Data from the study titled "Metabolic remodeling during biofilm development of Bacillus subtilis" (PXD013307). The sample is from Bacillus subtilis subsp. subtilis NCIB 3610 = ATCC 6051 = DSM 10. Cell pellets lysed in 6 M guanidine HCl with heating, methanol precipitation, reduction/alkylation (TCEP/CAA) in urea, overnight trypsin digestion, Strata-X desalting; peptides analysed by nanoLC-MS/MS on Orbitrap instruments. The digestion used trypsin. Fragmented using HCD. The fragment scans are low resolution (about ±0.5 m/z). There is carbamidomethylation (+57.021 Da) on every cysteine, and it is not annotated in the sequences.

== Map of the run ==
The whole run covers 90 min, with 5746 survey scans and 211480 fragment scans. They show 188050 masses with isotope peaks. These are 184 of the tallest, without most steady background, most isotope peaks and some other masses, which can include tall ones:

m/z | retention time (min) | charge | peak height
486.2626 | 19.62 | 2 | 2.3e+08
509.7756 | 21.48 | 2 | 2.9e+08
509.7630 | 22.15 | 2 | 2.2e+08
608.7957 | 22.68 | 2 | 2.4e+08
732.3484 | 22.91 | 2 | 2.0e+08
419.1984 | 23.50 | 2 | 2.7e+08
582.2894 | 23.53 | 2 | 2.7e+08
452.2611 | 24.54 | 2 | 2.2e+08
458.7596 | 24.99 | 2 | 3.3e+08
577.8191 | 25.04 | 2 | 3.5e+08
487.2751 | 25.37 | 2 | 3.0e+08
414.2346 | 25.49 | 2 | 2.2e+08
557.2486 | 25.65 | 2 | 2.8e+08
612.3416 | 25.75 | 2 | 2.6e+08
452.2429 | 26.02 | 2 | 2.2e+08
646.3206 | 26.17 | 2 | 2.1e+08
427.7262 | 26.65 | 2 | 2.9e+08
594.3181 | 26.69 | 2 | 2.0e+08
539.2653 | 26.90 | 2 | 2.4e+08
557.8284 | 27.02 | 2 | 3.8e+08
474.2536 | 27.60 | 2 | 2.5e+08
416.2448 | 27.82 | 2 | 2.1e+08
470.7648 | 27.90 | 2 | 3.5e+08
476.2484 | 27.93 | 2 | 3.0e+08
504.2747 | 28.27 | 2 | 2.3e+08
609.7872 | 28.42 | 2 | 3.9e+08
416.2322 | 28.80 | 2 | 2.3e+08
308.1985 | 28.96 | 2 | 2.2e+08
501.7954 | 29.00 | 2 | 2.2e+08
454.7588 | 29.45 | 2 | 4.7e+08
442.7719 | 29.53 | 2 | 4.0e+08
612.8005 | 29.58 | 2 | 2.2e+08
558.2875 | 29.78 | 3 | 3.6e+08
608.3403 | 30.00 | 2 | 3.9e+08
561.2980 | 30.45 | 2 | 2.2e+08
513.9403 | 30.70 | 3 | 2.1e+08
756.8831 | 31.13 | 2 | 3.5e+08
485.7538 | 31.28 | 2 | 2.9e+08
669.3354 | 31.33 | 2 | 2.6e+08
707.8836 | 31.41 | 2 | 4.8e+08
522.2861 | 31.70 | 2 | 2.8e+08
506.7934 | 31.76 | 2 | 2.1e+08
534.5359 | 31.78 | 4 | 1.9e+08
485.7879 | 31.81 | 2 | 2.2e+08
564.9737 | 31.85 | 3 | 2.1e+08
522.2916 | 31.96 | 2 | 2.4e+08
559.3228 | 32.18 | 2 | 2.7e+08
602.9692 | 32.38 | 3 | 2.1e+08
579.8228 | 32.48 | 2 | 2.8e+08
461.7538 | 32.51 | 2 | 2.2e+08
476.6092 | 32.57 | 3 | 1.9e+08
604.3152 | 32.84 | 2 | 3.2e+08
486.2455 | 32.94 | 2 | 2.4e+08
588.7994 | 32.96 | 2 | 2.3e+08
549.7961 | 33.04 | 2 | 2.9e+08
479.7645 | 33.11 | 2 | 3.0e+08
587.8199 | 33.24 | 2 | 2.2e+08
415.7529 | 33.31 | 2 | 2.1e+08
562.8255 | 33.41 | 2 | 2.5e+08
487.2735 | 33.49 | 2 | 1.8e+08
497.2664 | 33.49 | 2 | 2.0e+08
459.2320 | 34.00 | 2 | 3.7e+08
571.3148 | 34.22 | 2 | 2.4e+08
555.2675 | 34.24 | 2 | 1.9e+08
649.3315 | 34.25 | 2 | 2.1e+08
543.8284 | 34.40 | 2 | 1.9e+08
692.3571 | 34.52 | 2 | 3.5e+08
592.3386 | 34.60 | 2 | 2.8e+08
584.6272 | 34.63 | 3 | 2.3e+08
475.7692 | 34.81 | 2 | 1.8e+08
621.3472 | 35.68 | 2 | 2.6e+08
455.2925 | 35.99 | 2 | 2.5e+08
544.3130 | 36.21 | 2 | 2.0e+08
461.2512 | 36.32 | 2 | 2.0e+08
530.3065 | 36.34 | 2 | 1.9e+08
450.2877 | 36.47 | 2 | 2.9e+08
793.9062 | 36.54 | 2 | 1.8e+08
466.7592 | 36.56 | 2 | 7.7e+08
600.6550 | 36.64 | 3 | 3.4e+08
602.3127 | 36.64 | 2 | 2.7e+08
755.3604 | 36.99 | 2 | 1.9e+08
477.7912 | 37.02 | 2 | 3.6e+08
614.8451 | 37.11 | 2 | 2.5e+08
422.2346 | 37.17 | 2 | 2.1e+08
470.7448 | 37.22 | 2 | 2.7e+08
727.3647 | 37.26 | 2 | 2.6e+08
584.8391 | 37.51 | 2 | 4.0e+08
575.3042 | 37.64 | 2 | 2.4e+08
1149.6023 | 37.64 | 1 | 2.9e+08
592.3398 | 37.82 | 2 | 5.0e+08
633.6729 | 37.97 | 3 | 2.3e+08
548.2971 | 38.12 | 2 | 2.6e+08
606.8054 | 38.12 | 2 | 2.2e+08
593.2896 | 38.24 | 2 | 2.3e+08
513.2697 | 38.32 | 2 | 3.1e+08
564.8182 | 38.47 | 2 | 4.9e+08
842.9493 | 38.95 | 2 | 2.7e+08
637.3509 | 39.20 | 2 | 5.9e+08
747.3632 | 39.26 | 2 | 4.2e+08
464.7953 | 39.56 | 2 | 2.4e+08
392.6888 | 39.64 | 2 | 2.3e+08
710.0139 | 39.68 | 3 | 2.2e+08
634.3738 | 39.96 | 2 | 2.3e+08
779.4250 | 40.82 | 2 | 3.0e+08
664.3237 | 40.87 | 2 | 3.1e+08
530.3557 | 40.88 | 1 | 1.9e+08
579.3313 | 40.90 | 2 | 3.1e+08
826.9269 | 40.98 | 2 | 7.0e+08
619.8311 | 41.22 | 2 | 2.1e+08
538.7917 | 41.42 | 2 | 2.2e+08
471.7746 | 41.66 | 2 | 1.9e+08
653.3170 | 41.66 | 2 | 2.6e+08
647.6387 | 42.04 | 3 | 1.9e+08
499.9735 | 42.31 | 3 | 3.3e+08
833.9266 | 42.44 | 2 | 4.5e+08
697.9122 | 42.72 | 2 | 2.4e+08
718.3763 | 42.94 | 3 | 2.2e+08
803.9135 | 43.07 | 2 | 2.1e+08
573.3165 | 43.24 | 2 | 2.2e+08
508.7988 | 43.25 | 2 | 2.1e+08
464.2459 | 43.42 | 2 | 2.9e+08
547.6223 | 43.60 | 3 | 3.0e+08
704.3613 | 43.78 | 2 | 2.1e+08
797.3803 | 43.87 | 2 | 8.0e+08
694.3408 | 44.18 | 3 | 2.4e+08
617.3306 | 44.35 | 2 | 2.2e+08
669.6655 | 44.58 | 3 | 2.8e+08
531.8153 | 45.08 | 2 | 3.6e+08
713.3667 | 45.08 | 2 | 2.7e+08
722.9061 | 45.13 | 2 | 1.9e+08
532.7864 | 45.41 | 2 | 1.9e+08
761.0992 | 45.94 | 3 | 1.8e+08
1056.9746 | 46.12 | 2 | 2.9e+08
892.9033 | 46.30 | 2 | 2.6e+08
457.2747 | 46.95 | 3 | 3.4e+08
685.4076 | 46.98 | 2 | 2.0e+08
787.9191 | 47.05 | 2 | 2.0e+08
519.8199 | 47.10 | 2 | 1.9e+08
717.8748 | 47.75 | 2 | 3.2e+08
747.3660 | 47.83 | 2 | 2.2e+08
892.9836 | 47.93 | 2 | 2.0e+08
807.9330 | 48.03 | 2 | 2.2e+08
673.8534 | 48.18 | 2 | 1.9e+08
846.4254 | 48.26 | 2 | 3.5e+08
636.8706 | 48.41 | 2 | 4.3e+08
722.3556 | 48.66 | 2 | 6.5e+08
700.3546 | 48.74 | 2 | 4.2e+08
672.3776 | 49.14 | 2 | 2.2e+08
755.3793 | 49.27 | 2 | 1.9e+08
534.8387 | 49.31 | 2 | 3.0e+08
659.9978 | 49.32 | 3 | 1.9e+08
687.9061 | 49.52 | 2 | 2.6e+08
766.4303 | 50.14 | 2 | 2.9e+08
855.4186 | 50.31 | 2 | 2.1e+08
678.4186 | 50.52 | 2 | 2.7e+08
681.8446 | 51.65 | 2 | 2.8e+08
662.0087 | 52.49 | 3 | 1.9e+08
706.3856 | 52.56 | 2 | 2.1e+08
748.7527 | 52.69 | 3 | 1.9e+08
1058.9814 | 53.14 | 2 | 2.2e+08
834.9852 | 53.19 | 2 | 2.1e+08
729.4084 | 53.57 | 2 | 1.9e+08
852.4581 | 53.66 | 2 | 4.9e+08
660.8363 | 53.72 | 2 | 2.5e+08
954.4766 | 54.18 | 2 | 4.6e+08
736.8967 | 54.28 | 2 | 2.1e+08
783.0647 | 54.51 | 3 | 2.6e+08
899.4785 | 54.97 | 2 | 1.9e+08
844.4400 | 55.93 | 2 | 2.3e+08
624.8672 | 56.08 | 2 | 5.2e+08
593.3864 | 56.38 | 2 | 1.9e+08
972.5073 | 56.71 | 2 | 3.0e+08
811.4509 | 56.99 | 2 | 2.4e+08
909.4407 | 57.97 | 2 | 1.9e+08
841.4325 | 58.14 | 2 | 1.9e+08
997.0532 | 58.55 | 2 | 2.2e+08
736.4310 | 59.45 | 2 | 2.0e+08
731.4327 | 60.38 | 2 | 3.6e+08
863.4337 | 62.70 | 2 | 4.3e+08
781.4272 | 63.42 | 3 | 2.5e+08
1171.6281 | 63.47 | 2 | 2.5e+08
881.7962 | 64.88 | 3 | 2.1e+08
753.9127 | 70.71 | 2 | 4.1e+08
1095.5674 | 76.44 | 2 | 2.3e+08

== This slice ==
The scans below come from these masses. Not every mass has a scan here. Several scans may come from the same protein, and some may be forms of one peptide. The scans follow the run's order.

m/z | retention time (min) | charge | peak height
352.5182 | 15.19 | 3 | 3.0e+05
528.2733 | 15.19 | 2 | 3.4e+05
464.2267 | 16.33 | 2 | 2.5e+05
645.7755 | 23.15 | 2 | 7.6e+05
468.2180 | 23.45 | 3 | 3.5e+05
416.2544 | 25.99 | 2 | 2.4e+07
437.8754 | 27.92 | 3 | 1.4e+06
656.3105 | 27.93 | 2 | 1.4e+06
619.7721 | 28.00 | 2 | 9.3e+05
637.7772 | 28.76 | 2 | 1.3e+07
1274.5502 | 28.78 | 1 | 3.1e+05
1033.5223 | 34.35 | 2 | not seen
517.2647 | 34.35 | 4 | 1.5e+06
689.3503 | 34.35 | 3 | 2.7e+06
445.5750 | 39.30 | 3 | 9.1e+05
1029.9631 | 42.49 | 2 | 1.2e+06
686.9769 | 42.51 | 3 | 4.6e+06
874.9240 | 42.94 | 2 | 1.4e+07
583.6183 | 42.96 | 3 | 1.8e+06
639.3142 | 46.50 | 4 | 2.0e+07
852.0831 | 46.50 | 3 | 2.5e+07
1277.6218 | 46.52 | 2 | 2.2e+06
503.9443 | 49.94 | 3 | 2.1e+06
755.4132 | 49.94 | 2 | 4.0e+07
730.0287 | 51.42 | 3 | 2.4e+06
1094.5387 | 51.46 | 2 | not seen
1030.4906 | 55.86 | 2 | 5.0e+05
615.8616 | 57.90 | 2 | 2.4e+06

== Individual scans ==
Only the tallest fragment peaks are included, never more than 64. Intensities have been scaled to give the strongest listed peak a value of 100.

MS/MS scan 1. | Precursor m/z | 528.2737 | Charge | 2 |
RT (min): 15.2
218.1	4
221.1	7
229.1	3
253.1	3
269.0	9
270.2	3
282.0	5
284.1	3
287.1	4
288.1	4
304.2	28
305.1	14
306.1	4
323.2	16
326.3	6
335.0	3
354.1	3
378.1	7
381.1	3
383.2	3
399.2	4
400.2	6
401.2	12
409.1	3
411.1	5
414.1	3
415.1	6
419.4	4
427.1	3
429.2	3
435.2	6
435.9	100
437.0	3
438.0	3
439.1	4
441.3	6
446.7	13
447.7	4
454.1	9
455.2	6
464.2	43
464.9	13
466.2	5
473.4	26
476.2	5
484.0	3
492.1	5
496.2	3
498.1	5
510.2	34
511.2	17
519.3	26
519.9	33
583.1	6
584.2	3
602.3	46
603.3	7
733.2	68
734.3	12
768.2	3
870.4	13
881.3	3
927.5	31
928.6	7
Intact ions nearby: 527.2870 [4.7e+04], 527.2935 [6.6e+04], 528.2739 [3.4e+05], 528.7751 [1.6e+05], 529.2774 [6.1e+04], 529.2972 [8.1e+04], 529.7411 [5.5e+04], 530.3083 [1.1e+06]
Peak labels: 473.4 = y4, 602.3 = y5 +E, 733.2 = y6 +M, 870.4 = y7 +H, 435.9 = y7²⁺, 927.5 = y8 +G, 464.2 = y8²⁺, 323.2 = b3 +KGH, 454.1 = b4 +M, 768.2 = b7 +EGQ, 519.3 = precursor-H2O²⁺, 603.3 = y5 M+1, 734.3 = y6 M+1, 928.6 = y8 M+1
Sequence: KGHMEGQIR
Probability: 0.99
Protein: Actin-like segregation protein (alfA, S5DTP8)

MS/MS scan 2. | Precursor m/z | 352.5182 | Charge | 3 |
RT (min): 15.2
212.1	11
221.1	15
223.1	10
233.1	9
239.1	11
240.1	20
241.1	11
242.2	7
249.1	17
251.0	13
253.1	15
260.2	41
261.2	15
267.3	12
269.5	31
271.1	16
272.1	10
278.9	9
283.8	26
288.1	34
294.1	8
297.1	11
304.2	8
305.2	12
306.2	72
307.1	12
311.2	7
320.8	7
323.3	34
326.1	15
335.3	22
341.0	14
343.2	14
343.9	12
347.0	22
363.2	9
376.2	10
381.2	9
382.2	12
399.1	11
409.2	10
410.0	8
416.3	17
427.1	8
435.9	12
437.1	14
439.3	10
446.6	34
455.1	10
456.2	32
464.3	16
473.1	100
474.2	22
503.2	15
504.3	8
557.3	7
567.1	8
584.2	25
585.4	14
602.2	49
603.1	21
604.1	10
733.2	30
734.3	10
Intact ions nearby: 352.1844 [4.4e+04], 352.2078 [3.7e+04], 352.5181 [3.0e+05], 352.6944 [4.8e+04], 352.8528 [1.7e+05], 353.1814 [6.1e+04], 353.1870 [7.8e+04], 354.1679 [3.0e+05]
The same neutral mass as scan 1, at another charge and at about the same time. The peaks in common include scan 1's b3, y4, y5, y6, y7²⁺ and y8²⁺.
Peak labels: 288.1 = y2 +IR, 416.3 = y3 +Q, 473.1 = y4 +G, 602.2 = y5 +E, 733.2 = y6 +M, 435.9 = y7²⁺ +H, 464.3 = y8²⁺ +G, 323.3 = b3 +KGH, 320.8 = b6²⁺ +MEG, 474.2 = y4 M+1, 603.1 = y5 M+1, 734.3 = y6 M+1
Sequence: KGHMEGQIR
Probability: 0.99
Protein: Actin-like segregation protein (alfA, S5DTP8)

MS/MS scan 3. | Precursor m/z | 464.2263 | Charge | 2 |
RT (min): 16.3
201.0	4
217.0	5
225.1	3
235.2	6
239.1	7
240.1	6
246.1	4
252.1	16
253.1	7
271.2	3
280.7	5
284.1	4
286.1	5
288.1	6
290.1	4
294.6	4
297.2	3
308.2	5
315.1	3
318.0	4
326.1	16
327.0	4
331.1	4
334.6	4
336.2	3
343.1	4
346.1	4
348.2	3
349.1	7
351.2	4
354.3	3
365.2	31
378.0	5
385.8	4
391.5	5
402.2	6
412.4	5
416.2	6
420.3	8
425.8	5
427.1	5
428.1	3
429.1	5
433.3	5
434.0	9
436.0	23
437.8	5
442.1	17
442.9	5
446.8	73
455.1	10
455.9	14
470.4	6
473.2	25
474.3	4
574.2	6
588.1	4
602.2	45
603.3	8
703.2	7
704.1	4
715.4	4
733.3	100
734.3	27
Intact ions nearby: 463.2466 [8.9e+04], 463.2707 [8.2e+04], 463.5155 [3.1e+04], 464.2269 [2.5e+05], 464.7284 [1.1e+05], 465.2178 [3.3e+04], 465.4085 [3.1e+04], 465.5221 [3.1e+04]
Against scan 2, this peptide measures about 128.09 Da lighter. The peaks in common include scan 2's y2, y3, y4, y5, y6 and y7²⁺.
Peak labels: 288.1 = y2 +IR, 416.2 = y3 +Q, 473.2 = y4 +G, 602.2 = y5 +E, 733.3 = y6 +M, 436.0 = y7²⁺ +H, 326.1 = b3 +GHM, 455.1 = b4 +E, 474.3 = y4 M+1, 603.3 = y5 M+1, 734.3 = y6 M+1
Sequence: GHMEGQIR
Probability: 0.99
Protein: Actin-like segregation protein (alfA, S5DTP8)

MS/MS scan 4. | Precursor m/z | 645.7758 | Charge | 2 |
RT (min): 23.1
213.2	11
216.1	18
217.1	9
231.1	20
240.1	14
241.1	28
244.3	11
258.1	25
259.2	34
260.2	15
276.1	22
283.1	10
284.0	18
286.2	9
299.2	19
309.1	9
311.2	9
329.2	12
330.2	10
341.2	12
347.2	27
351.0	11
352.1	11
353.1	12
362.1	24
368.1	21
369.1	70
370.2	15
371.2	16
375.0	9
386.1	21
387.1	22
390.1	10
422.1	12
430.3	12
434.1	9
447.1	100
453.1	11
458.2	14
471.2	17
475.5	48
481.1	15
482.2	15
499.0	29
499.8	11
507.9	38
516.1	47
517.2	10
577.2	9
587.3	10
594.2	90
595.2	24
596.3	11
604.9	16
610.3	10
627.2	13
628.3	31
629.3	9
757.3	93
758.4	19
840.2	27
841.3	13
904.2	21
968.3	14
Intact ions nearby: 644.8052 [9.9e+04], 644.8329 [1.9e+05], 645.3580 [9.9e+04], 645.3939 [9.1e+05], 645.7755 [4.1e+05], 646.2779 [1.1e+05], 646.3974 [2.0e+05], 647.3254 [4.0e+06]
Peak labels: 276.1 = y2 +TR, 390.1 = y3 +N, 447.1 = y4 +G, 594.2 = y5 +F, 757.3 = y6 +Y, 904.2 = y7 +M(ox), 259.2 = b2 +EE, 387.1 = b3 +Q, 258.1 = y2-H2O, 577.2 = y5-NH3, 507.9 = y8-H2O²⁺, 241.1 = b2-H2O, 369.1 = b3-H2O, 516.1 = b4-H2O, 231.1 = a2, 370.2 = b3-H2O M+1, 595.2 = y5 M+1, 758.4 = y6 M+1
Sequence: EEQM(ox)YFGNTR
Probability: 0.99
Protein: Actin-like segregation protein (alfA, S5DTP8)

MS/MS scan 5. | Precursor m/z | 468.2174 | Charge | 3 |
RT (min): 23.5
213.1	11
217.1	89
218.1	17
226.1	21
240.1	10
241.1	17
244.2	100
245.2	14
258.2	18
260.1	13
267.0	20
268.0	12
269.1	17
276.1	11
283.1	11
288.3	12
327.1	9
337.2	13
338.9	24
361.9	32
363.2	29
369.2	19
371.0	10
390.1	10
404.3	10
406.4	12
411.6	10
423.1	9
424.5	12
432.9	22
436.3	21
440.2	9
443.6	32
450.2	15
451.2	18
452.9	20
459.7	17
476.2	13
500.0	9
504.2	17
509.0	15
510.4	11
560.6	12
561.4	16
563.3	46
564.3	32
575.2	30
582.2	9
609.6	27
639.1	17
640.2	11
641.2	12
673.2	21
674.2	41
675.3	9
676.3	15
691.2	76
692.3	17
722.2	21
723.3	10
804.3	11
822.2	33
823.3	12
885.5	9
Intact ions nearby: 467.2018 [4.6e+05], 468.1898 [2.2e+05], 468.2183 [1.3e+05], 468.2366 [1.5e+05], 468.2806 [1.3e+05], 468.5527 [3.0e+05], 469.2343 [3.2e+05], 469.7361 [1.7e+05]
Peak labels: 404.3 = y3 +TRK, 575.2 = y5 +GN, 288.3 = y5²⁺, 361.9 = y6²⁺ +F, 509.0 = y8²⁺ +MY, 241.1 = b2-H2O, 443.6 = y7²⁺ or b7²⁺, 885.5 = y7 or b7
Sequence: EEQMYFGNTRK
Probability: 0.65
Alternative assignments: another sequence or form (prob. 0.35)
Protein: Actin-like segregation protein (alfA, S5DTP8), if the peptide is right

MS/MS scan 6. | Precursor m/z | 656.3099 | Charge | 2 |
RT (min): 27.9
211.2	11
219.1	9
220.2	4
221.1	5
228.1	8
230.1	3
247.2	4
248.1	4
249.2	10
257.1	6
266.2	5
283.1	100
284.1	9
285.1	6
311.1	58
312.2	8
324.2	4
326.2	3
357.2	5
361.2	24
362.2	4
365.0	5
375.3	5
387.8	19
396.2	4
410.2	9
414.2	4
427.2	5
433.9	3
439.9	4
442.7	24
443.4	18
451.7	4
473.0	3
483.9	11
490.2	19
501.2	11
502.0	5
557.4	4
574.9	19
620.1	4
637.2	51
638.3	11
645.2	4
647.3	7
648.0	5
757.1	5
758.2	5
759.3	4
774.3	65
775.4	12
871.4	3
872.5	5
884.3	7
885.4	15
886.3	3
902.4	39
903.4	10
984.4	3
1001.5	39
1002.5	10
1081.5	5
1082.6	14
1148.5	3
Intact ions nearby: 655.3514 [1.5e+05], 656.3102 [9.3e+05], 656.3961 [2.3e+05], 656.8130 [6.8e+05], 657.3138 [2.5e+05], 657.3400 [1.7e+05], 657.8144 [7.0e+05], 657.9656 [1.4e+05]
Peak labels: 361.2 = y3 +GER, 490.2 = y4 +E, 637.2 = y5 +F, 774.3 = y6 +H, 387.8 = y6²⁺, 902.4 = y7 +Q, 451.7 = y7²⁺, 1001.5 = y8 +V, 501.2 = y8²⁺, 1148.5 = y9 +F, 574.9 = y9²⁺, 311.1 = b2 +YF, 410.2 = b3 +V, 620.1 = y5-NH3, 885.4 = y7-NH3, 442.7 = y7-H2O²⁺, 984.4 = y8-NH3, 283.1 = a2, 362.2 = y3 M+1, 638.3 = y5 M+1, 775.4 = y6 M+1, 886.3 = y7-NH3 M+1, 903.4 = y7 M+1, 1002.5 = y8 M+1
Sequence: YFVQHFEGER
Probability: 0.99
Protein: Actin-like segregation protein (alfA, S5DTP8)

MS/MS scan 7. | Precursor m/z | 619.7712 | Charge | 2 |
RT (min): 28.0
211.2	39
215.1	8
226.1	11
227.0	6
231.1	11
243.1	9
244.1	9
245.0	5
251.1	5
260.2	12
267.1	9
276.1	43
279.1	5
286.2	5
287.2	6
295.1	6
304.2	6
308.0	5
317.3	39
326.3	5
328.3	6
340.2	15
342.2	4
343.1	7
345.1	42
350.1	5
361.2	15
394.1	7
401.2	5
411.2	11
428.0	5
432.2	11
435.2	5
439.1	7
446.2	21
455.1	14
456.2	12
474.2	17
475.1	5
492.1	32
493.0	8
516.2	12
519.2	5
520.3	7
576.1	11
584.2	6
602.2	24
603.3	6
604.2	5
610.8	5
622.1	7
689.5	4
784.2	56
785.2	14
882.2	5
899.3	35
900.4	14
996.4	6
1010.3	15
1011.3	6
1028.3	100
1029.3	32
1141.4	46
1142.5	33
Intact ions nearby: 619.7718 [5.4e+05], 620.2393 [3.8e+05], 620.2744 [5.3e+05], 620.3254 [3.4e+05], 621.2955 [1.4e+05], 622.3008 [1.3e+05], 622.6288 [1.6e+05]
Peak labels: 304.2 = y2 +ER, 435.2 = y3 +M, 492.1 = y4 +G, 784.2 = y6 +YE, 899.3 = y7 +D, 1028.3 = y8 +E, 1141.4 = y9 +L, 211.2 = b2 +PL, 340.2 = b3 +E, 455.1 = b4 +D, 286.2 = y2-H2O, 474.2 = y4-H2O, 882.2 = y7-NH3, 1010.3 = y8-H2O, 610.8 = precursor-H2O²⁺, 493.0 = y4 M+1, 785.2 = y6 M+1, 900.4 = y7 M+1, 1029.3 = y8 M+1, 1142.5 = y9 M+1
Sequence: PLEDYEGMER
Probability: 0.99
Protein: Actin-like segregation protein (alfA, S5DTP8)

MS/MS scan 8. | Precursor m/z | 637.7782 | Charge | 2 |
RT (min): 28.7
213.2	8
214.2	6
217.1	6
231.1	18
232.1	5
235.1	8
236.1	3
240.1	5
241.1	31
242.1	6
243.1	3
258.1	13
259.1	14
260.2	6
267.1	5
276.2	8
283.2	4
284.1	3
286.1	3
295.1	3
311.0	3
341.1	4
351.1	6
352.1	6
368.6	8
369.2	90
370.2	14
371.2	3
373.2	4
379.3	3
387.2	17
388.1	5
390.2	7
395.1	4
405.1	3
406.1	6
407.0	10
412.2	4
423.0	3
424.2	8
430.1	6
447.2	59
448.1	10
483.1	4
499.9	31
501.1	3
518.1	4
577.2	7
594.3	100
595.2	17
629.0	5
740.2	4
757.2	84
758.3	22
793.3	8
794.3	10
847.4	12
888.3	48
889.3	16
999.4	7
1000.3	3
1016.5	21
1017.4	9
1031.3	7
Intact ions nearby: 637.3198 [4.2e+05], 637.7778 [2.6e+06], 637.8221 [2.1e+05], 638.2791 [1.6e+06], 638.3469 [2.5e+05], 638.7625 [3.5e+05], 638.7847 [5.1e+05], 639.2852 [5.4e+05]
Against scan 4, this peptide measures about 16.00 Da lighter. Recurring here: that scan's b2, b3, y2, y3, y4, y5 and y6. Shifted by that mass: scan 4's y7 to 888.3.
Peak labels: 276.2 = y2 +TR, 390.2 = y3 +N, 447.2 = y4 +G, 594.3 = y5 +F, 757.2 = y6 +Y, 379.3 = y6²⁺, 888.3 = y7 +M, 1016.5 = y8 +Q, 259.1 = b2 +EE, 387.2 = b3 +Q, 518.1 = b4 +M, 258.1 = y2-H2O, 373.2 = y3-NH3, 430.1 = y4-NH3, 577.2 = y5-NH3, 740.2 = y6-NH3, 499.9 = y8-H2O²⁺, 241.1 = b2-H2O, 369.2 = b3-H2O, 231.1 = a2, 388.1 = b3 M+1, 448.1 = y4 M+1, 595.2 = y5 M+1, 758.3 = y6 M+1, 889.3 = y7 M+1, 1017.4 = y8 M+1
Sequence: EEQMYFGNTR
Probability: 0.99
Protein: Actin-like segregation protein (alfA, S5DTP8)

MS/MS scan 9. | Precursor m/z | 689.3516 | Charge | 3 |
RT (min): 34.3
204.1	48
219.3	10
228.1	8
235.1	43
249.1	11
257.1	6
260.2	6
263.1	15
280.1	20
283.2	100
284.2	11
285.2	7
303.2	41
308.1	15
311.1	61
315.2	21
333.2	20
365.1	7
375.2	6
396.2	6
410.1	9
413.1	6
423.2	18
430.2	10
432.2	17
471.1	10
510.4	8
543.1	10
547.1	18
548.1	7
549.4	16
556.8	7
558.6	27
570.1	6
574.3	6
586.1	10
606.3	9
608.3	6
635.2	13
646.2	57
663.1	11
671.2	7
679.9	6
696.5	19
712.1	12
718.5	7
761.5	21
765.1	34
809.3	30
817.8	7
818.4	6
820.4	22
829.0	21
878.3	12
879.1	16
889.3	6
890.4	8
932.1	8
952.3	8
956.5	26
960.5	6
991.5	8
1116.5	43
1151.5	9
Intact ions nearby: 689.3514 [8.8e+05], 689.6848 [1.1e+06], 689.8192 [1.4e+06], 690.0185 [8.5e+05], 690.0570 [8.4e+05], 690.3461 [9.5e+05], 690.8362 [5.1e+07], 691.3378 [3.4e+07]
Relative to scan 6, this peptide measures about 754.43 Da heavier. Shared peaks include scan 6's b2 and b3. Moved by the same mass, divided by the ion's charge: that scan's y6²⁺ to 765.1 (y13²⁺ here), y7²⁺ to 829.0 (y14²⁺ here), y8²⁺ to 878.3 (y15²⁺ here).
Peak labels: 204.1 = y2 +GK, 333.2 = y3 +E, 432.2 = y4 +V, 558.6 = y10²⁺, 696.5 = y12²⁺ +FE, 765.1 = y13²⁺ +H, 829.0 = y14²⁺ +Q, 878.3 = y15²⁺ +V, 586.1 = y15³⁺, 311.1 = b2 +YF, 410.1 = b3 +V, 712.1 = b11²⁺, 761.5 = b12²⁺ +V, 817.8 = b13²⁺ +I, 932.1 = b15²⁺ +VE, 960.5 = b16²⁺ +G, 315.2 = y3-H2O, 549.4 = y10-H2O²⁺, 283.2 = a2
Sequence: YFVQHFEGEREVIVEGK
Probability: 0.99
Protein: Actin-like segregation protein (alfA, S5DTP8)

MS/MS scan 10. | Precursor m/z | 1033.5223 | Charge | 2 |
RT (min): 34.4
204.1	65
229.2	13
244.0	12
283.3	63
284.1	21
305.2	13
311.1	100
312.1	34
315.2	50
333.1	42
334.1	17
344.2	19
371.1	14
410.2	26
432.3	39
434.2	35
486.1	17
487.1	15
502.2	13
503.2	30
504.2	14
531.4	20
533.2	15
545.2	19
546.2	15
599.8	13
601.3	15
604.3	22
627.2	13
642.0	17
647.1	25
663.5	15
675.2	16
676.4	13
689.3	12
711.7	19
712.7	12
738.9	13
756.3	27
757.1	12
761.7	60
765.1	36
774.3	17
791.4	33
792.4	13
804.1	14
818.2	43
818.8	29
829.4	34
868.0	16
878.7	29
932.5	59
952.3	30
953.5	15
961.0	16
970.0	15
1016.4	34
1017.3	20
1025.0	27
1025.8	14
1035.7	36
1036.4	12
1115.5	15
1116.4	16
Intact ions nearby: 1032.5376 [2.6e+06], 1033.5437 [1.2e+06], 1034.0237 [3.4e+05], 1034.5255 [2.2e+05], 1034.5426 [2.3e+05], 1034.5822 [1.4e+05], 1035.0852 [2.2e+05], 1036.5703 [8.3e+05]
The same neutral mass as scan 9, in a different charge state and at about the same time. The peaks in common include scan 9's b2, b3, y2, y3, y4, y13²⁺, y14²⁺ and y15²⁺.
Peak labels: 204.1 = y2 +GK, 333.1 = y3 +E, 432.3 = y4 +V, 545.2 = y5 +I, 1115.5 = y10, 765.1 = y13²⁺ +HFE, 829.4 = y14²⁺ +Q, 878.7 = y15²⁺ +V, 311.1 = b2 +YF, 410.2 = b3 +V, 675.2 = b5 +QH, 315.2 = y3-H2O, 283.3 = a2
Sequence: YFVQHFEGEREVIVEGK
Probability: 0.99
Protein: Actin-like segregation protein (alfA, S5DTP8)

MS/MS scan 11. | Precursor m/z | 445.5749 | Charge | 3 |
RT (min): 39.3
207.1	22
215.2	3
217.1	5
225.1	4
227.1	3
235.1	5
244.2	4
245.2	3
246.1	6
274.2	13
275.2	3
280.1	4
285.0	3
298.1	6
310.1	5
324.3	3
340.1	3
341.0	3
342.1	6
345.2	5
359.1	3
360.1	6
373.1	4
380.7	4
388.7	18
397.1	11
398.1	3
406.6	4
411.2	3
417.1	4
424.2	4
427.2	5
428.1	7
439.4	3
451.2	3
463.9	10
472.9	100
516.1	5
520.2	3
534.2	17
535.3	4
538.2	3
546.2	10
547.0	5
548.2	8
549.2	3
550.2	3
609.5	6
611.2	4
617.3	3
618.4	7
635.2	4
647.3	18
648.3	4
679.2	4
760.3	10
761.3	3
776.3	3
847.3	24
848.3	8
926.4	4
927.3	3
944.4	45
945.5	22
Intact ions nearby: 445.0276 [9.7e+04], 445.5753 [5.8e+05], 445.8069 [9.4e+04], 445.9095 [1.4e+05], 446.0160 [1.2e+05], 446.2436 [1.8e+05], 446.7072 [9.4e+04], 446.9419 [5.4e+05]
Peak labels: 310.1 = y2 +YK, 397.1 = y3 +S, 534.2 = y4 +H, 647.3 = y5 +L, 760.3 = y6 +I, 380.7 = y6²⁺, 847.3 = y7 +S, 424.2 = y7²⁺, 944.4 = y8 +P, 472.9 = y8²⁺, 546.2 = y9²⁺ +F, 618.4 = y11²⁺ +GS, 516.1 = y4-H2O, 463.9 = y8-H2O²⁺, 373.1 = b4-H2O, 398.1 = y3 M+1, 535.3 = y4 M+1, 648.3 = y5 M+1, 761.3 = y6 M+1, 848.3 = y7 M+1, 945.5 = y8 M+1
Sequence: VGSFPSILHSYK
Probability: 0.99
Protein: Actin-like segregation protein (alfA, S5DTP8)

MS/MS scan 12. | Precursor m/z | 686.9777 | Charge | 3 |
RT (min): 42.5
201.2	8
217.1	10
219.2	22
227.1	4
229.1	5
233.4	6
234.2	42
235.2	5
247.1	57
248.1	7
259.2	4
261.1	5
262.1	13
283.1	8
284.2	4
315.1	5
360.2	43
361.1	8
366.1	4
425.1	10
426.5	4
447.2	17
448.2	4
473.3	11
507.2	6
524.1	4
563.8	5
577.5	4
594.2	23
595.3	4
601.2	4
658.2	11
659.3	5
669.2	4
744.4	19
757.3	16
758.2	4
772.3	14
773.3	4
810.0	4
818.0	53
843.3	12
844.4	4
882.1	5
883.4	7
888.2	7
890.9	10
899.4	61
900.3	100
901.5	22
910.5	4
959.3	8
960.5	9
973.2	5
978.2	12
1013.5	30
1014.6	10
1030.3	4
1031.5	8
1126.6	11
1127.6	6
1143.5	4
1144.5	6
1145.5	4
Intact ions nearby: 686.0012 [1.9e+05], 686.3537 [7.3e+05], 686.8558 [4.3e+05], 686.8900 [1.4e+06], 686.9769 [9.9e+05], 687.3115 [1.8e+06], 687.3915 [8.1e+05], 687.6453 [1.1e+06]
Against scan 8, the neutral mass is about 784.37 Da heavier. The peaks in common include that scan's y4, y5, y6 and y7.
Peak labels: 447.2 = y4, 594.2 = y5 +F, 757.3 = y6 +Y, 888.2 = y7 +M, 744.4 = y12²⁺, 818.0 = y13²⁺ +F, 899.4 = y14²⁺ +Y, 262.1 = b2 +NF, 425.1 = b3 +Y, 259.2 = y2-NH3, 883.4 = b14-H2O²⁺, 234.2 = a2, 601.2 = a5, 890.9 = y14-NH3²⁺ or y14-H2O²⁺, 448.2 = y4 M+1, 595.3 = y5 M+1, 758.2 = y6 M+1
Sequence: NFYFGREEQMYFGNTR
Probability: 0.99
Protein: Actin-like segregation protein (alfA, S5DTP8)

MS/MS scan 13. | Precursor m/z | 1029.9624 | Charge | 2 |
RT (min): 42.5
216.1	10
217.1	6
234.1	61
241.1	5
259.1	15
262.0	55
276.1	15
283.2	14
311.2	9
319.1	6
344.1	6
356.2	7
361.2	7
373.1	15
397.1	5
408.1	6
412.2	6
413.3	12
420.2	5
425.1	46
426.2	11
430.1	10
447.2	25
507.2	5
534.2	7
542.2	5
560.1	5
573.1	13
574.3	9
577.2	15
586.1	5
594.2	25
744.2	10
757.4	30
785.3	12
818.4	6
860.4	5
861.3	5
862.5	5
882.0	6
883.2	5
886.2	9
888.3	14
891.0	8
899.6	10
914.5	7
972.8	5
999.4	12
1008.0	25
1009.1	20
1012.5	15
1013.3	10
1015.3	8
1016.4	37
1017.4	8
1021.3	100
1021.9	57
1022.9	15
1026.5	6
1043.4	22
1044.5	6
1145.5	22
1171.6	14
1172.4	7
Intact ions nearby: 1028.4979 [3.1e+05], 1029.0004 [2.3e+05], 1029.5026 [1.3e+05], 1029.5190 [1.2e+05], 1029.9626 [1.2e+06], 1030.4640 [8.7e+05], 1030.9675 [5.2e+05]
Same neutral mass as scan 12, in a different charge state and at about the same time. The peaks in common include scan 12's b2, b3, y4, y5, y6, y7, y12²⁺ and y14²⁺.
Peak labels: 276.1 = y2 +TR, 447.2 = y4 +GN, 594.2 = y5 +F, 757.4 = y6 +Y, 888.3 = y7 +M, 1016.4 = y8 +Q, 1145.5 = y9 +E, 744.2 = y12²⁺ +GRE, 899.6 = y14²⁺ +YF, 972.8 = y15²⁺ +F, 262.0 = b2 +NF, 425.1 = b3 +Y, 785.3 = b6 +FGR, 914.5 = b7 +E, 1043.4 = b8 +E, 1171.6 = b9 +Q, 259.1 = y2-NH3, 373.1 = y3-NH3, 430.1 = y4-NH3, 999.4 = y8-NH3, 408.1 = b3-NH3, 1026.5 = b8-NH3, 234.1 = a2, 397.1 = a3, 577.2 = y5-NH3 or b9-H2O²⁺, 1021.3 = precursor-H2O²⁺, 1021.9 = precursor-NH3²⁺, 426.2 = b3 M+1, 1017.4 = y8 M+1, 1044.5 = b8 M+1, 1172.4 = b9 M+1
Sequence: NFYFGREEQMYFGNTR
Probability: 0.99
Protein: Actin-like segregation protein (alfA, S5DTP8)

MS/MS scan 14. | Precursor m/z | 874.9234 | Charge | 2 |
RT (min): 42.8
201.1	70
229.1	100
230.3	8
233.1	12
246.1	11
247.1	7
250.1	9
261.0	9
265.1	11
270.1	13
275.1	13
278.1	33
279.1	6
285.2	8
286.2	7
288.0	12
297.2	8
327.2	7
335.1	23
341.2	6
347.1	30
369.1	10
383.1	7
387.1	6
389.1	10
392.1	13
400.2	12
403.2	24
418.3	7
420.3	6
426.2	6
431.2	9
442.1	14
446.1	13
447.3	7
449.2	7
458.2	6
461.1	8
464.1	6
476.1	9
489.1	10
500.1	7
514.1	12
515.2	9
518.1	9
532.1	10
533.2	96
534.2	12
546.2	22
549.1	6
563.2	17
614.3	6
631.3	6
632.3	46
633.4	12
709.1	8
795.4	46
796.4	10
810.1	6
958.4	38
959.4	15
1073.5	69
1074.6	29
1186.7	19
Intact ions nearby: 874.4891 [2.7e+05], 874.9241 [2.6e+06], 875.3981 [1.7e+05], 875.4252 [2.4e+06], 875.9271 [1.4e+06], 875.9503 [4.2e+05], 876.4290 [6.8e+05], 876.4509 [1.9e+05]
Peak labels: 246.1 = y2 +VK, 347.1 = y3 +T, 476.1 = y4 +E, 533.2 = y5 +G, 632.3 = y6 +V, 795.4 = y7 +Y, 958.4 = y8 +Y, 1073.5 = y9 +D, 1186.7 = y10 +L, 229.1 = b2 +VE, 392.1 = b3 +Y, 563.2 = b5 +NG, 458.2 = y4-H2O, 614.3 = y6-H2O, 489.1 = b4-NH3, 546.2 = b5-NH3, 201.1 = a2, 534.2 = y5 M+1, 633.4 = y6 M+1, 796.4 = y7 M+1, 959.4 = y8 M+1, 1074.6 = y9 M+1
Sequence: VEYNGLDYYVGETVK
Probability: 0.99
Protein: Actin-like segregation protein (alfA, S5DTP8)

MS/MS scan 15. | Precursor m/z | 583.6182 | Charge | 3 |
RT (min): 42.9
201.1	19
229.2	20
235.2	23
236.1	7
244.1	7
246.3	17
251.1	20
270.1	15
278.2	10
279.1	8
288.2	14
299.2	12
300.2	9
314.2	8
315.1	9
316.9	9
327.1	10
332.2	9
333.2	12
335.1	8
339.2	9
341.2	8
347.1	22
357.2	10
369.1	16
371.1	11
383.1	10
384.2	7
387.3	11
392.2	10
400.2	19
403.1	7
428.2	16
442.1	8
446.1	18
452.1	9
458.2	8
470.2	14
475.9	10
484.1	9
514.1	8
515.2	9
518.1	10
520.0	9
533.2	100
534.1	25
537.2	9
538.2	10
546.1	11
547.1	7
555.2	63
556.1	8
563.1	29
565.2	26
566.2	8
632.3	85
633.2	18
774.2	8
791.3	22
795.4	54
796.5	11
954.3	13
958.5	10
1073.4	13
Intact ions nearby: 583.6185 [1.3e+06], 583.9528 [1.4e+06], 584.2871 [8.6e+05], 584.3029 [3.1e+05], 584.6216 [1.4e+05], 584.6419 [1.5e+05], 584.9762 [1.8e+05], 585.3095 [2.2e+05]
Same neutral mass as scan 14, at another charge and at about the same time. Recurring here: scan 14's b5, y2, y3, y5, y6, y7, y8 and y9.
Peak labels: 246.3 = y2 +VK, 347.1 = y3 +T, 533.2 = y5 +GE, 632.3 = y6 +V, 795.4 = y7 +Y, 958.5 = y8 +Y, 1073.4 = y9 +D, 537.2 = y9²⁺, 392.2 = b3 +VEY, 563.1 = b5 +NG, 791.3 = b7 +LD, 954.3 = b8 +Y, 458.2 = y4-H2O, 515.2 = y5-H2O, 546.1 = b5-NH3, 774.2 = b7-NH3, 387.3 = b7-H2O²⁺, 201.1 = a2, 229.2 = b2 or y2-NH3, 534.1 = y5 M+1, 633.2 = y6 M+1, 796.5 = y7 M+1
Sequence: VEYNGLDYYVGETVK
Probability: 0.99
Protein: Actin-like segregation protein (alfA, S5DTP8)

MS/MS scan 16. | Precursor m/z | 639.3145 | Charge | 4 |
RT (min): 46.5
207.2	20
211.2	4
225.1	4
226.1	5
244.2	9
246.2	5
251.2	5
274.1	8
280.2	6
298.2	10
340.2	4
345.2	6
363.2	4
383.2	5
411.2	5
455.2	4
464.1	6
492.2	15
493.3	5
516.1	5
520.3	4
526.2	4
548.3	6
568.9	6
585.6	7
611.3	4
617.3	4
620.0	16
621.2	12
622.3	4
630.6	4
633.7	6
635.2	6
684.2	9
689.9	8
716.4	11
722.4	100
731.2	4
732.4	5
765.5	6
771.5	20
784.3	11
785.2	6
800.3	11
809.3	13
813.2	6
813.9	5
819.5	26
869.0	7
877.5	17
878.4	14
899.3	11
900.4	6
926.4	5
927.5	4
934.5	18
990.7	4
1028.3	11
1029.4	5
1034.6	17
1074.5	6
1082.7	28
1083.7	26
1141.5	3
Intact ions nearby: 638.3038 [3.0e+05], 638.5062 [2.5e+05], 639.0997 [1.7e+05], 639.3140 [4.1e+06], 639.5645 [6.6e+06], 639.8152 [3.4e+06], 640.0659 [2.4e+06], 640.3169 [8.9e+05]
Relative to scan 7, this peptide measures about 1315.70 Da heavier. Shared peaks include scan 7's y4, y6, y7, y8 and y9.
Peak labels: 492.2 = y4, 621.2 = y5 +E, 784.3 = y6 +Y, 899.3 = y7 +D, 1028.3 = y8 +E, 1141.5 = y9 +L, 620.0 = y10²⁺ +P, 809.3 = y13²⁺ +SYK, 877.5 = y14²⁺ +H, 1082.7 = y18²⁺, 722.4 = y18³⁺, 244.2 = b3 +VGS, 226.1 = b3-H2O, 363.2 = a4, 493.3 = y4 M+1, 622.3 = y5 M+1, 785.2 = y6 M+1, 900.4 = y7 M+1, 1029.4 = y8 M+1
Sequence: VGSFPSILHSYKPLEDYEGMER
Probability: 0.99
Protein: Actin-like segregation protein (alfA, S5DTP8)

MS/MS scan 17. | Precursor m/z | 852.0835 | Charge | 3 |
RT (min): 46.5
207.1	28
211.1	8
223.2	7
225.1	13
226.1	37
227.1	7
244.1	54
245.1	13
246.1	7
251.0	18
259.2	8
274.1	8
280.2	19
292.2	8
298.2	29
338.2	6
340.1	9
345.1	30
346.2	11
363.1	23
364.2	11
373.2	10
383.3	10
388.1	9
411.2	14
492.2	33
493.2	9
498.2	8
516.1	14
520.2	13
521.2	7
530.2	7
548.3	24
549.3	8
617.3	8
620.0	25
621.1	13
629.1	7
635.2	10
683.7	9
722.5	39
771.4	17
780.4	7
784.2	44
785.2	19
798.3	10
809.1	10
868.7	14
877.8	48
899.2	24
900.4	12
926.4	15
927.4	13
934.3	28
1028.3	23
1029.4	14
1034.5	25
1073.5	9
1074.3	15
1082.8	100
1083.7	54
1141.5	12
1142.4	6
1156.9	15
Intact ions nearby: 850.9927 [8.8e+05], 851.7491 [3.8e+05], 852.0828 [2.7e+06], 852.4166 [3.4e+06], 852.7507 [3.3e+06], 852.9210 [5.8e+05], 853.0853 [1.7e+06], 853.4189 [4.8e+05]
Same neutral mass as scan 16, at another charge and at about the same time. Recurring here: scan 16's y7, y8, y9, y10²⁺, y13²⁺, y14²⁺, y18²⁺ and y18³⁺.
Peak labels: 492.2 = y4, 784.2 = y6 +YE, 899.2 = y7 +D, 1028.3 = y8 +E, 1141.5 = y9 +L, 620.0 = y10²⁺ +P, 683.7 = y11²⁺ +K, 809.1 = y13²⁺ +SY, 877.8 = y14²⁺ +H, 934.3 = y15²⁺ +L, 1082.8 = y18²⁺ +PSI, 722.5 = y18³⁺, 244.1 = b3 +VGS, 226.1 = b3-H2O, 373.2 = b4-H2O, 493.2 = y4 M+1, 785.2 = y6 M+1, 900.4 = y7 M+1, 1029.4 = y8 M+1, 1142.4 = y9 M+1
Sequence: VGSFPSILHSYKPLEDYEGMER
Probability: 0.99
Protein: Actin-like segregation protein (alfA, S5DTP8)

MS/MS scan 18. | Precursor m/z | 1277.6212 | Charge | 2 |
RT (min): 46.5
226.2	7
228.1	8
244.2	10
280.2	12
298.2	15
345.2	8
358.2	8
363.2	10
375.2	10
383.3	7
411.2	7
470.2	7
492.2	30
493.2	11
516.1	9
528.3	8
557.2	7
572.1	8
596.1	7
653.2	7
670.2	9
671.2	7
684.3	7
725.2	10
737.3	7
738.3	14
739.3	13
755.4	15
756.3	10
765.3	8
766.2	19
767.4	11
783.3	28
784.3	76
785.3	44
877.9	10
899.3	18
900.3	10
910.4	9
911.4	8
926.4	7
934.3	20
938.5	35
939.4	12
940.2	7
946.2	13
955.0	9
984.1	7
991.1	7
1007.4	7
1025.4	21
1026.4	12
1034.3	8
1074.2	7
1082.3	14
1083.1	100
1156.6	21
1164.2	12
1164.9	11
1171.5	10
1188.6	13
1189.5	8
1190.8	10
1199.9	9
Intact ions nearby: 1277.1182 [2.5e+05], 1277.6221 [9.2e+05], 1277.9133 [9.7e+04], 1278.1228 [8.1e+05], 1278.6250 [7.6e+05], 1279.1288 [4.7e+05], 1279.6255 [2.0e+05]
The same neutral mass as scan 17, at another charge and at about the same time. The peaks in common include scan 17's b3, y4, y6 and y7.
Peak labels: 492.2 = y4, 784.3 = y6 +YE, 899.3 = y7 +D, 684.3 = y11²⁺, 765.3 = y12²⁺ +Y, 244.2 = b3 +VGS, 938.5 = b9, 1188.6 = b11 +SY, 226.2 = b3-H2O, 470.2 = b5-H2O, 557.2 = b6-H2O, 670.2 = b7-H2O, 783.3 = b8-H2O, 1007.4 = b10-H2O, 363.2 = a4, 910.4 = a9, 1190.8 = b21²⁺ or y20-H2O²⁺, 493.2 = y4 M+1, 785.3 = y6 M+1, 900.3 = y7 M+1, 939.4 = b9 M+1, 1189.5 = b11 M+1
Sequence: VGSFPSILHSYKPLEDYEGMER
Probability: 0.99
Protein: Actin-like segregation protein (alfA, S5DTP8)

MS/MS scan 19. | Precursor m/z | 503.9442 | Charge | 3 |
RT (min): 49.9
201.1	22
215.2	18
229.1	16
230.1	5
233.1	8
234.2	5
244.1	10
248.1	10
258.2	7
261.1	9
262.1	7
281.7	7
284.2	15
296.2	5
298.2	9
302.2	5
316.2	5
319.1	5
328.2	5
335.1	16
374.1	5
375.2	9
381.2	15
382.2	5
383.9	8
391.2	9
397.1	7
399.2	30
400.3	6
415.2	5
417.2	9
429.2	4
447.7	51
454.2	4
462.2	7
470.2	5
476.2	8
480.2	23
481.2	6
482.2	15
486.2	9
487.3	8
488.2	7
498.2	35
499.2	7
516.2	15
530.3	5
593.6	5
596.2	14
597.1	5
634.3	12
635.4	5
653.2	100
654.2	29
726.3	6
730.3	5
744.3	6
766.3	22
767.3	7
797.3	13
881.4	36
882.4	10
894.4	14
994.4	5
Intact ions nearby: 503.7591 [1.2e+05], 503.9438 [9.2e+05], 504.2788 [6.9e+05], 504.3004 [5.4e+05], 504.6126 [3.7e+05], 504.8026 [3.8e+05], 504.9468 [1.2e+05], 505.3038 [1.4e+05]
Peak labels: 248.1 = y2 +TK, 335.1 = y3 +S, 482.2 = y4 +F, 596.2 = y5 +N, 653.2 = y6 +G, 766.3 = y7 +I, 881.4 = y8 +D, 994.4 = y9 +I, 215.2 = b2 +TL, 316.2 = b3 +T, 417.2 = b4 +T, 516.2 = b5 +V, 744.3 = b7 +ID, 429.2 = b8²⁺ +I, 298.2 = b3-H2O, 399.2 = b4-H2O, 726.3 = b7-H2O, 400.3 = b4-H2O M+1, 597.1 = y5 M+1, 654.2 = y6 M+1, 767.3 = y7 M+1, 882.4 = y8 M+1
Sequence: TLTTVIDIGNFSTK
Probability: 0.99
Protein: Actin-like segregation protein (alfA, S5DTP8)

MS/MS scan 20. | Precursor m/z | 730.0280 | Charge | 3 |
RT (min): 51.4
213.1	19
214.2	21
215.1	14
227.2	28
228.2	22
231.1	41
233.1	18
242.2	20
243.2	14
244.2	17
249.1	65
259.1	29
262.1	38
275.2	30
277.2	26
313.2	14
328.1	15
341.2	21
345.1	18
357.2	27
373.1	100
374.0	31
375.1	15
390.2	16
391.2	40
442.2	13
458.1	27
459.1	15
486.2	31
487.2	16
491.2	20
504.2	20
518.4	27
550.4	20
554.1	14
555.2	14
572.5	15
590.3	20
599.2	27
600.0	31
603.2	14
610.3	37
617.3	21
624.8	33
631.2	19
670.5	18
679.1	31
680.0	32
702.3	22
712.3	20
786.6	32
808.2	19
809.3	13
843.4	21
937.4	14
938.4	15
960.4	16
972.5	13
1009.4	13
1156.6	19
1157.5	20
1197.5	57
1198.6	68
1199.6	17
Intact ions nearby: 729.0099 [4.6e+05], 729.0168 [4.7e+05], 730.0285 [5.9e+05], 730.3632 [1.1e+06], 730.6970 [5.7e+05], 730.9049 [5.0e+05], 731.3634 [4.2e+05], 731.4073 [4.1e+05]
Peak labels: 275.2 = y2 +KK, 390.2 = y3 +D, 491.2 = y4 +T, 590.3 = y5 +V, 937.4 = y8 +ESM, 1197.5 = y10 +PY, 679.1 = y11²⁺ +C, 786.6 = y13²⁺ +LT, 843.4 = y14²⁺ +I, 277.2 = b2 +EF, 391.2 = b3 +N, 504.2 = b4 +L, 617.3 = b5 +I, 259.1 = b2-H2O, 486.2 = b4-H2O, 249.1 = a2, 599.2 = y10²⁺ or b5-H2O
Sequence: EFNLILTCPYESMVTDKK
Probability: 0.99
Protein: Actin-like segregation protein (alfA, S5DTP8)

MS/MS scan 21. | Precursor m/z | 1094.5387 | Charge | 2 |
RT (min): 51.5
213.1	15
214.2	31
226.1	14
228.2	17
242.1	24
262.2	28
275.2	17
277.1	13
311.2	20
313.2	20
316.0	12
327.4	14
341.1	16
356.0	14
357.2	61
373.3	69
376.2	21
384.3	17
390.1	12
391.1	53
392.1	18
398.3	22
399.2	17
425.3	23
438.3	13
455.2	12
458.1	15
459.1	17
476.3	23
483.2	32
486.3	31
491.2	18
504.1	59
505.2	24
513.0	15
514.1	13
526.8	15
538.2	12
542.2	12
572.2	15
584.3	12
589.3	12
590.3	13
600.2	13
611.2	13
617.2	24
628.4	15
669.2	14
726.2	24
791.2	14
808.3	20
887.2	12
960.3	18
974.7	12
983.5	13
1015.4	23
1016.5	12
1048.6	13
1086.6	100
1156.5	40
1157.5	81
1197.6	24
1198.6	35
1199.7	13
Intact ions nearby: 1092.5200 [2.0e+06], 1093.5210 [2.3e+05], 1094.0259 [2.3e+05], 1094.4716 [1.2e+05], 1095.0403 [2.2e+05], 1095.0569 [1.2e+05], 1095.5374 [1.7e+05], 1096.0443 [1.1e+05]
Same neutral mass as scan 20, at another charge and at about the same time. Recurring here: scan 20's b3, b4, b5, y2, y3, y4, y5 and y10.
Peak labels: 275.2 = y2 +KK, 390.1 = y3 +D, 491.2 = y4 +T, 590.3 = y5 +V, 808.3 = y7 +SM, 1197.6 = y10 +PYE, 277.1 = b2 +EF, 391.1 = b3 +N, 504.1 = b4 +L, 617.2 = b5 +I, 486.3 = b4-H2O, 600.2 = b5-NH3, 476.3 = a4, 589.3 = a5, 392.1 = b3 M+1, 505.2 = b4 M+1
Sequence: EFNLILTCPYESMVTDKK
Probability: 0.99
Protein: Actin-like segregation protein (alfA, S5DTP8)

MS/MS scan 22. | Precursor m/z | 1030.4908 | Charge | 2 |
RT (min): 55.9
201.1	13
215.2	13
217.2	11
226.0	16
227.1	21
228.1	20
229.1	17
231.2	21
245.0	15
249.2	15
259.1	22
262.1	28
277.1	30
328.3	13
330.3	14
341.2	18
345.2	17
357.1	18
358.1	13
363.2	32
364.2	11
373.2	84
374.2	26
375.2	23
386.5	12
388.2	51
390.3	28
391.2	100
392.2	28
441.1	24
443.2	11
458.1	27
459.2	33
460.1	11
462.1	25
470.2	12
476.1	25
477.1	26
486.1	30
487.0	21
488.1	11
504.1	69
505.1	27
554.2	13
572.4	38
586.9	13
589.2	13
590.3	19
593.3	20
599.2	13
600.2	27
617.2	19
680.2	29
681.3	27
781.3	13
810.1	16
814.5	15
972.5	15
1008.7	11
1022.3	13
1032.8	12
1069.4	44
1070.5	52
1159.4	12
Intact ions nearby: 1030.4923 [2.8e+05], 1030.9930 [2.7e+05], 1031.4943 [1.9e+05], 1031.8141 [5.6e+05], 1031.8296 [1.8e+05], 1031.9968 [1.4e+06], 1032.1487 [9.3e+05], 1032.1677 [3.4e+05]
Compared with scan 20, this peptide measures about 128.10 Da lighter. Recurring here: that scan's b2, b3, b4 and b5. Shifted by that mass: that scan's y3 to 262.1 (y2 here), y4 to 363.2 (y3 here), y5 to 462.1 (y4 here), y10 to 1069.4 (y9 here).
Peak labels: 262.1 = y2 +DK, 363.2 = y3 +T, 462.1 = y4 +V, 593.3 = y5 +M, 680.2 = y6 +S, 972.5 = y8 +YE, 1069.4 = y9 +P, 277.1 = b2 +EF, 391.2 = b3 +N, 504.1 = b4 +L, 617.2 = b5 +I, 245.0 = y2-NH3, 373.2 = b3-H2O, 486.1 = b4-H2O, 599.2 = b5-H2O, 600.2 = b5-NH3, 1070.5 = b9-H2O, 476.1 = a4, 589.2 = a5, 364.2 = y3 M+1, 374.2 = b3-H2O M+1, 392.2 = b3 M+1, 505.1 = b4 M+1
Sequence: EFNLILTCPYESMVTDK
Probability: 0.99
Protein: Actin-like segregation protein (alfA, S5DTP8)

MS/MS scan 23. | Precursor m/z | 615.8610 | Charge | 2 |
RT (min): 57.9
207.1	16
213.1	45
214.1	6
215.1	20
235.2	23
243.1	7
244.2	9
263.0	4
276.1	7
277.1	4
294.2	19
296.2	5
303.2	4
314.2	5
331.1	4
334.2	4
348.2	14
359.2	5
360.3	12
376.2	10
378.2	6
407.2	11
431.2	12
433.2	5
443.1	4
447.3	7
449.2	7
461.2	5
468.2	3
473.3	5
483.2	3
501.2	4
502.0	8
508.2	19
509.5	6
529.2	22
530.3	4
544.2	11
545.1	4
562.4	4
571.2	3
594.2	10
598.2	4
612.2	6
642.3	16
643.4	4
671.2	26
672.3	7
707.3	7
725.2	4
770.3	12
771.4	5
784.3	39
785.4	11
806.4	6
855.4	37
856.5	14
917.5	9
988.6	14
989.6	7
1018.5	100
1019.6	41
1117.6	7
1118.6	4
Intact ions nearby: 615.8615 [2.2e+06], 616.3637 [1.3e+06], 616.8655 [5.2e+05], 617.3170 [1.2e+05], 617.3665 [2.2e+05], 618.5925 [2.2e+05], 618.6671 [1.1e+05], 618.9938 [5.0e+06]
Peak labels: 294.2 = y2 +FK, 407.2 = y3 +I, 508.2 = y4 +T, 671.2 = y5 +Y, 784.3 = y6 +L, 855.4 = y7 +A, 1018.5 = y8 +Y, 1117.6 = y9 +V, 213.1 = b2 +LV, 376.2 = b3 +Y, 447.3 = b4 +A, 276.1 = y2-H2O, 806.4 = b7-H2O, 348.2 = a3, 672.3 = y5 M+1, 785.4 = y6 M+1, 856.5 = y7 M+1, 1019.6 = y8 M+1, 1118.6 = y9 M+1
Sequence: LVYALYTIFK
Probability: 0.99
Protein: Actin-like segregation protein (alfA, S5DTP8)

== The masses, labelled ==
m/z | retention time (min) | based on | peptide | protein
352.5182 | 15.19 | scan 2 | KGHMEGQIR | alfA
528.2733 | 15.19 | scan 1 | KGHMEGQIR | alfA
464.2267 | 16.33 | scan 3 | GHMEGQIR | alfA
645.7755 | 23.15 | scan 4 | EEQM(ox)YFGNTR | alfA
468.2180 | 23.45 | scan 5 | EEQMYFGNTRK (uncertain) | alfA, if the peptide is right
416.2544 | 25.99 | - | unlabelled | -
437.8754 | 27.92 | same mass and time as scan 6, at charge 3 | YFVQHFEGER | alfA
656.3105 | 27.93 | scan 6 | YFVQHFEGER | alfA
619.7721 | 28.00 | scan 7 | PLEDYEGMER | alfA
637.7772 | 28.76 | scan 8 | EEQMYFGNTR | alfA
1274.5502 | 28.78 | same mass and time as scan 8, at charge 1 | EEQMYFGNTR | alfA
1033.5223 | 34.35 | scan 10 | YFVQHFEGEREVIVEGK | alfA
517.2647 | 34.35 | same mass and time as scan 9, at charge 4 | YFVQHFEGEREVIVEGK | alfA
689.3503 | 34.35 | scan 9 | YFVQHFEGEREVIVEGK | alfA
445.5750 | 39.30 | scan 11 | VGSFPSILHSYK | alfA
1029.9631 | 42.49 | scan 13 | NFYFGREEQMYFGNTR | alfA
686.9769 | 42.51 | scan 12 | NFYFGREEQMYFGNTR | alfA
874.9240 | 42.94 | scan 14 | VEYNGLDYYVGETVK | alfA
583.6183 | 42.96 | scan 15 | VEYNGLDYYVGETVK | alfA
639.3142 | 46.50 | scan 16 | VGSFPSILHSYKPLEDYEGMER | alfA
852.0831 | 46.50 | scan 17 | VGSFPSILHSYKPLEDYEGMER | alfA
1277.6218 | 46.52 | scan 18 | VGSFPSILHSYKPLEDYEGMER | alfA
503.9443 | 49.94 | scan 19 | TLTTVIDIGNFSTK | alfA
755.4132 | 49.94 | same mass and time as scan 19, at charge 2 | TLTTVIDIGNFSTK | alfA
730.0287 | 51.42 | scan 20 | EFNLILTCPYESMVTDKK | alfA
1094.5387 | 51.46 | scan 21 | EFNLILTCPYESMVTDKK | alfA
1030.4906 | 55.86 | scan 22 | EFNLILTCPYESMVTDK | alfA
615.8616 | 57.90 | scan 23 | LVYALYTIFK | alfA

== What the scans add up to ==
- Scans 1, 2, 3, 4, 6, 7, 8, 9, 10, 11, 12, 13, 14, 15, 16, 17, 18, 19, 20, 21, 22 and 23: 14 peptides of Actin-like segregation protein (alfA, S5DTP8). These scans cover residues 2-15, 26-97 and 103-137 of its 275 residues. Scan 5 may belong here too.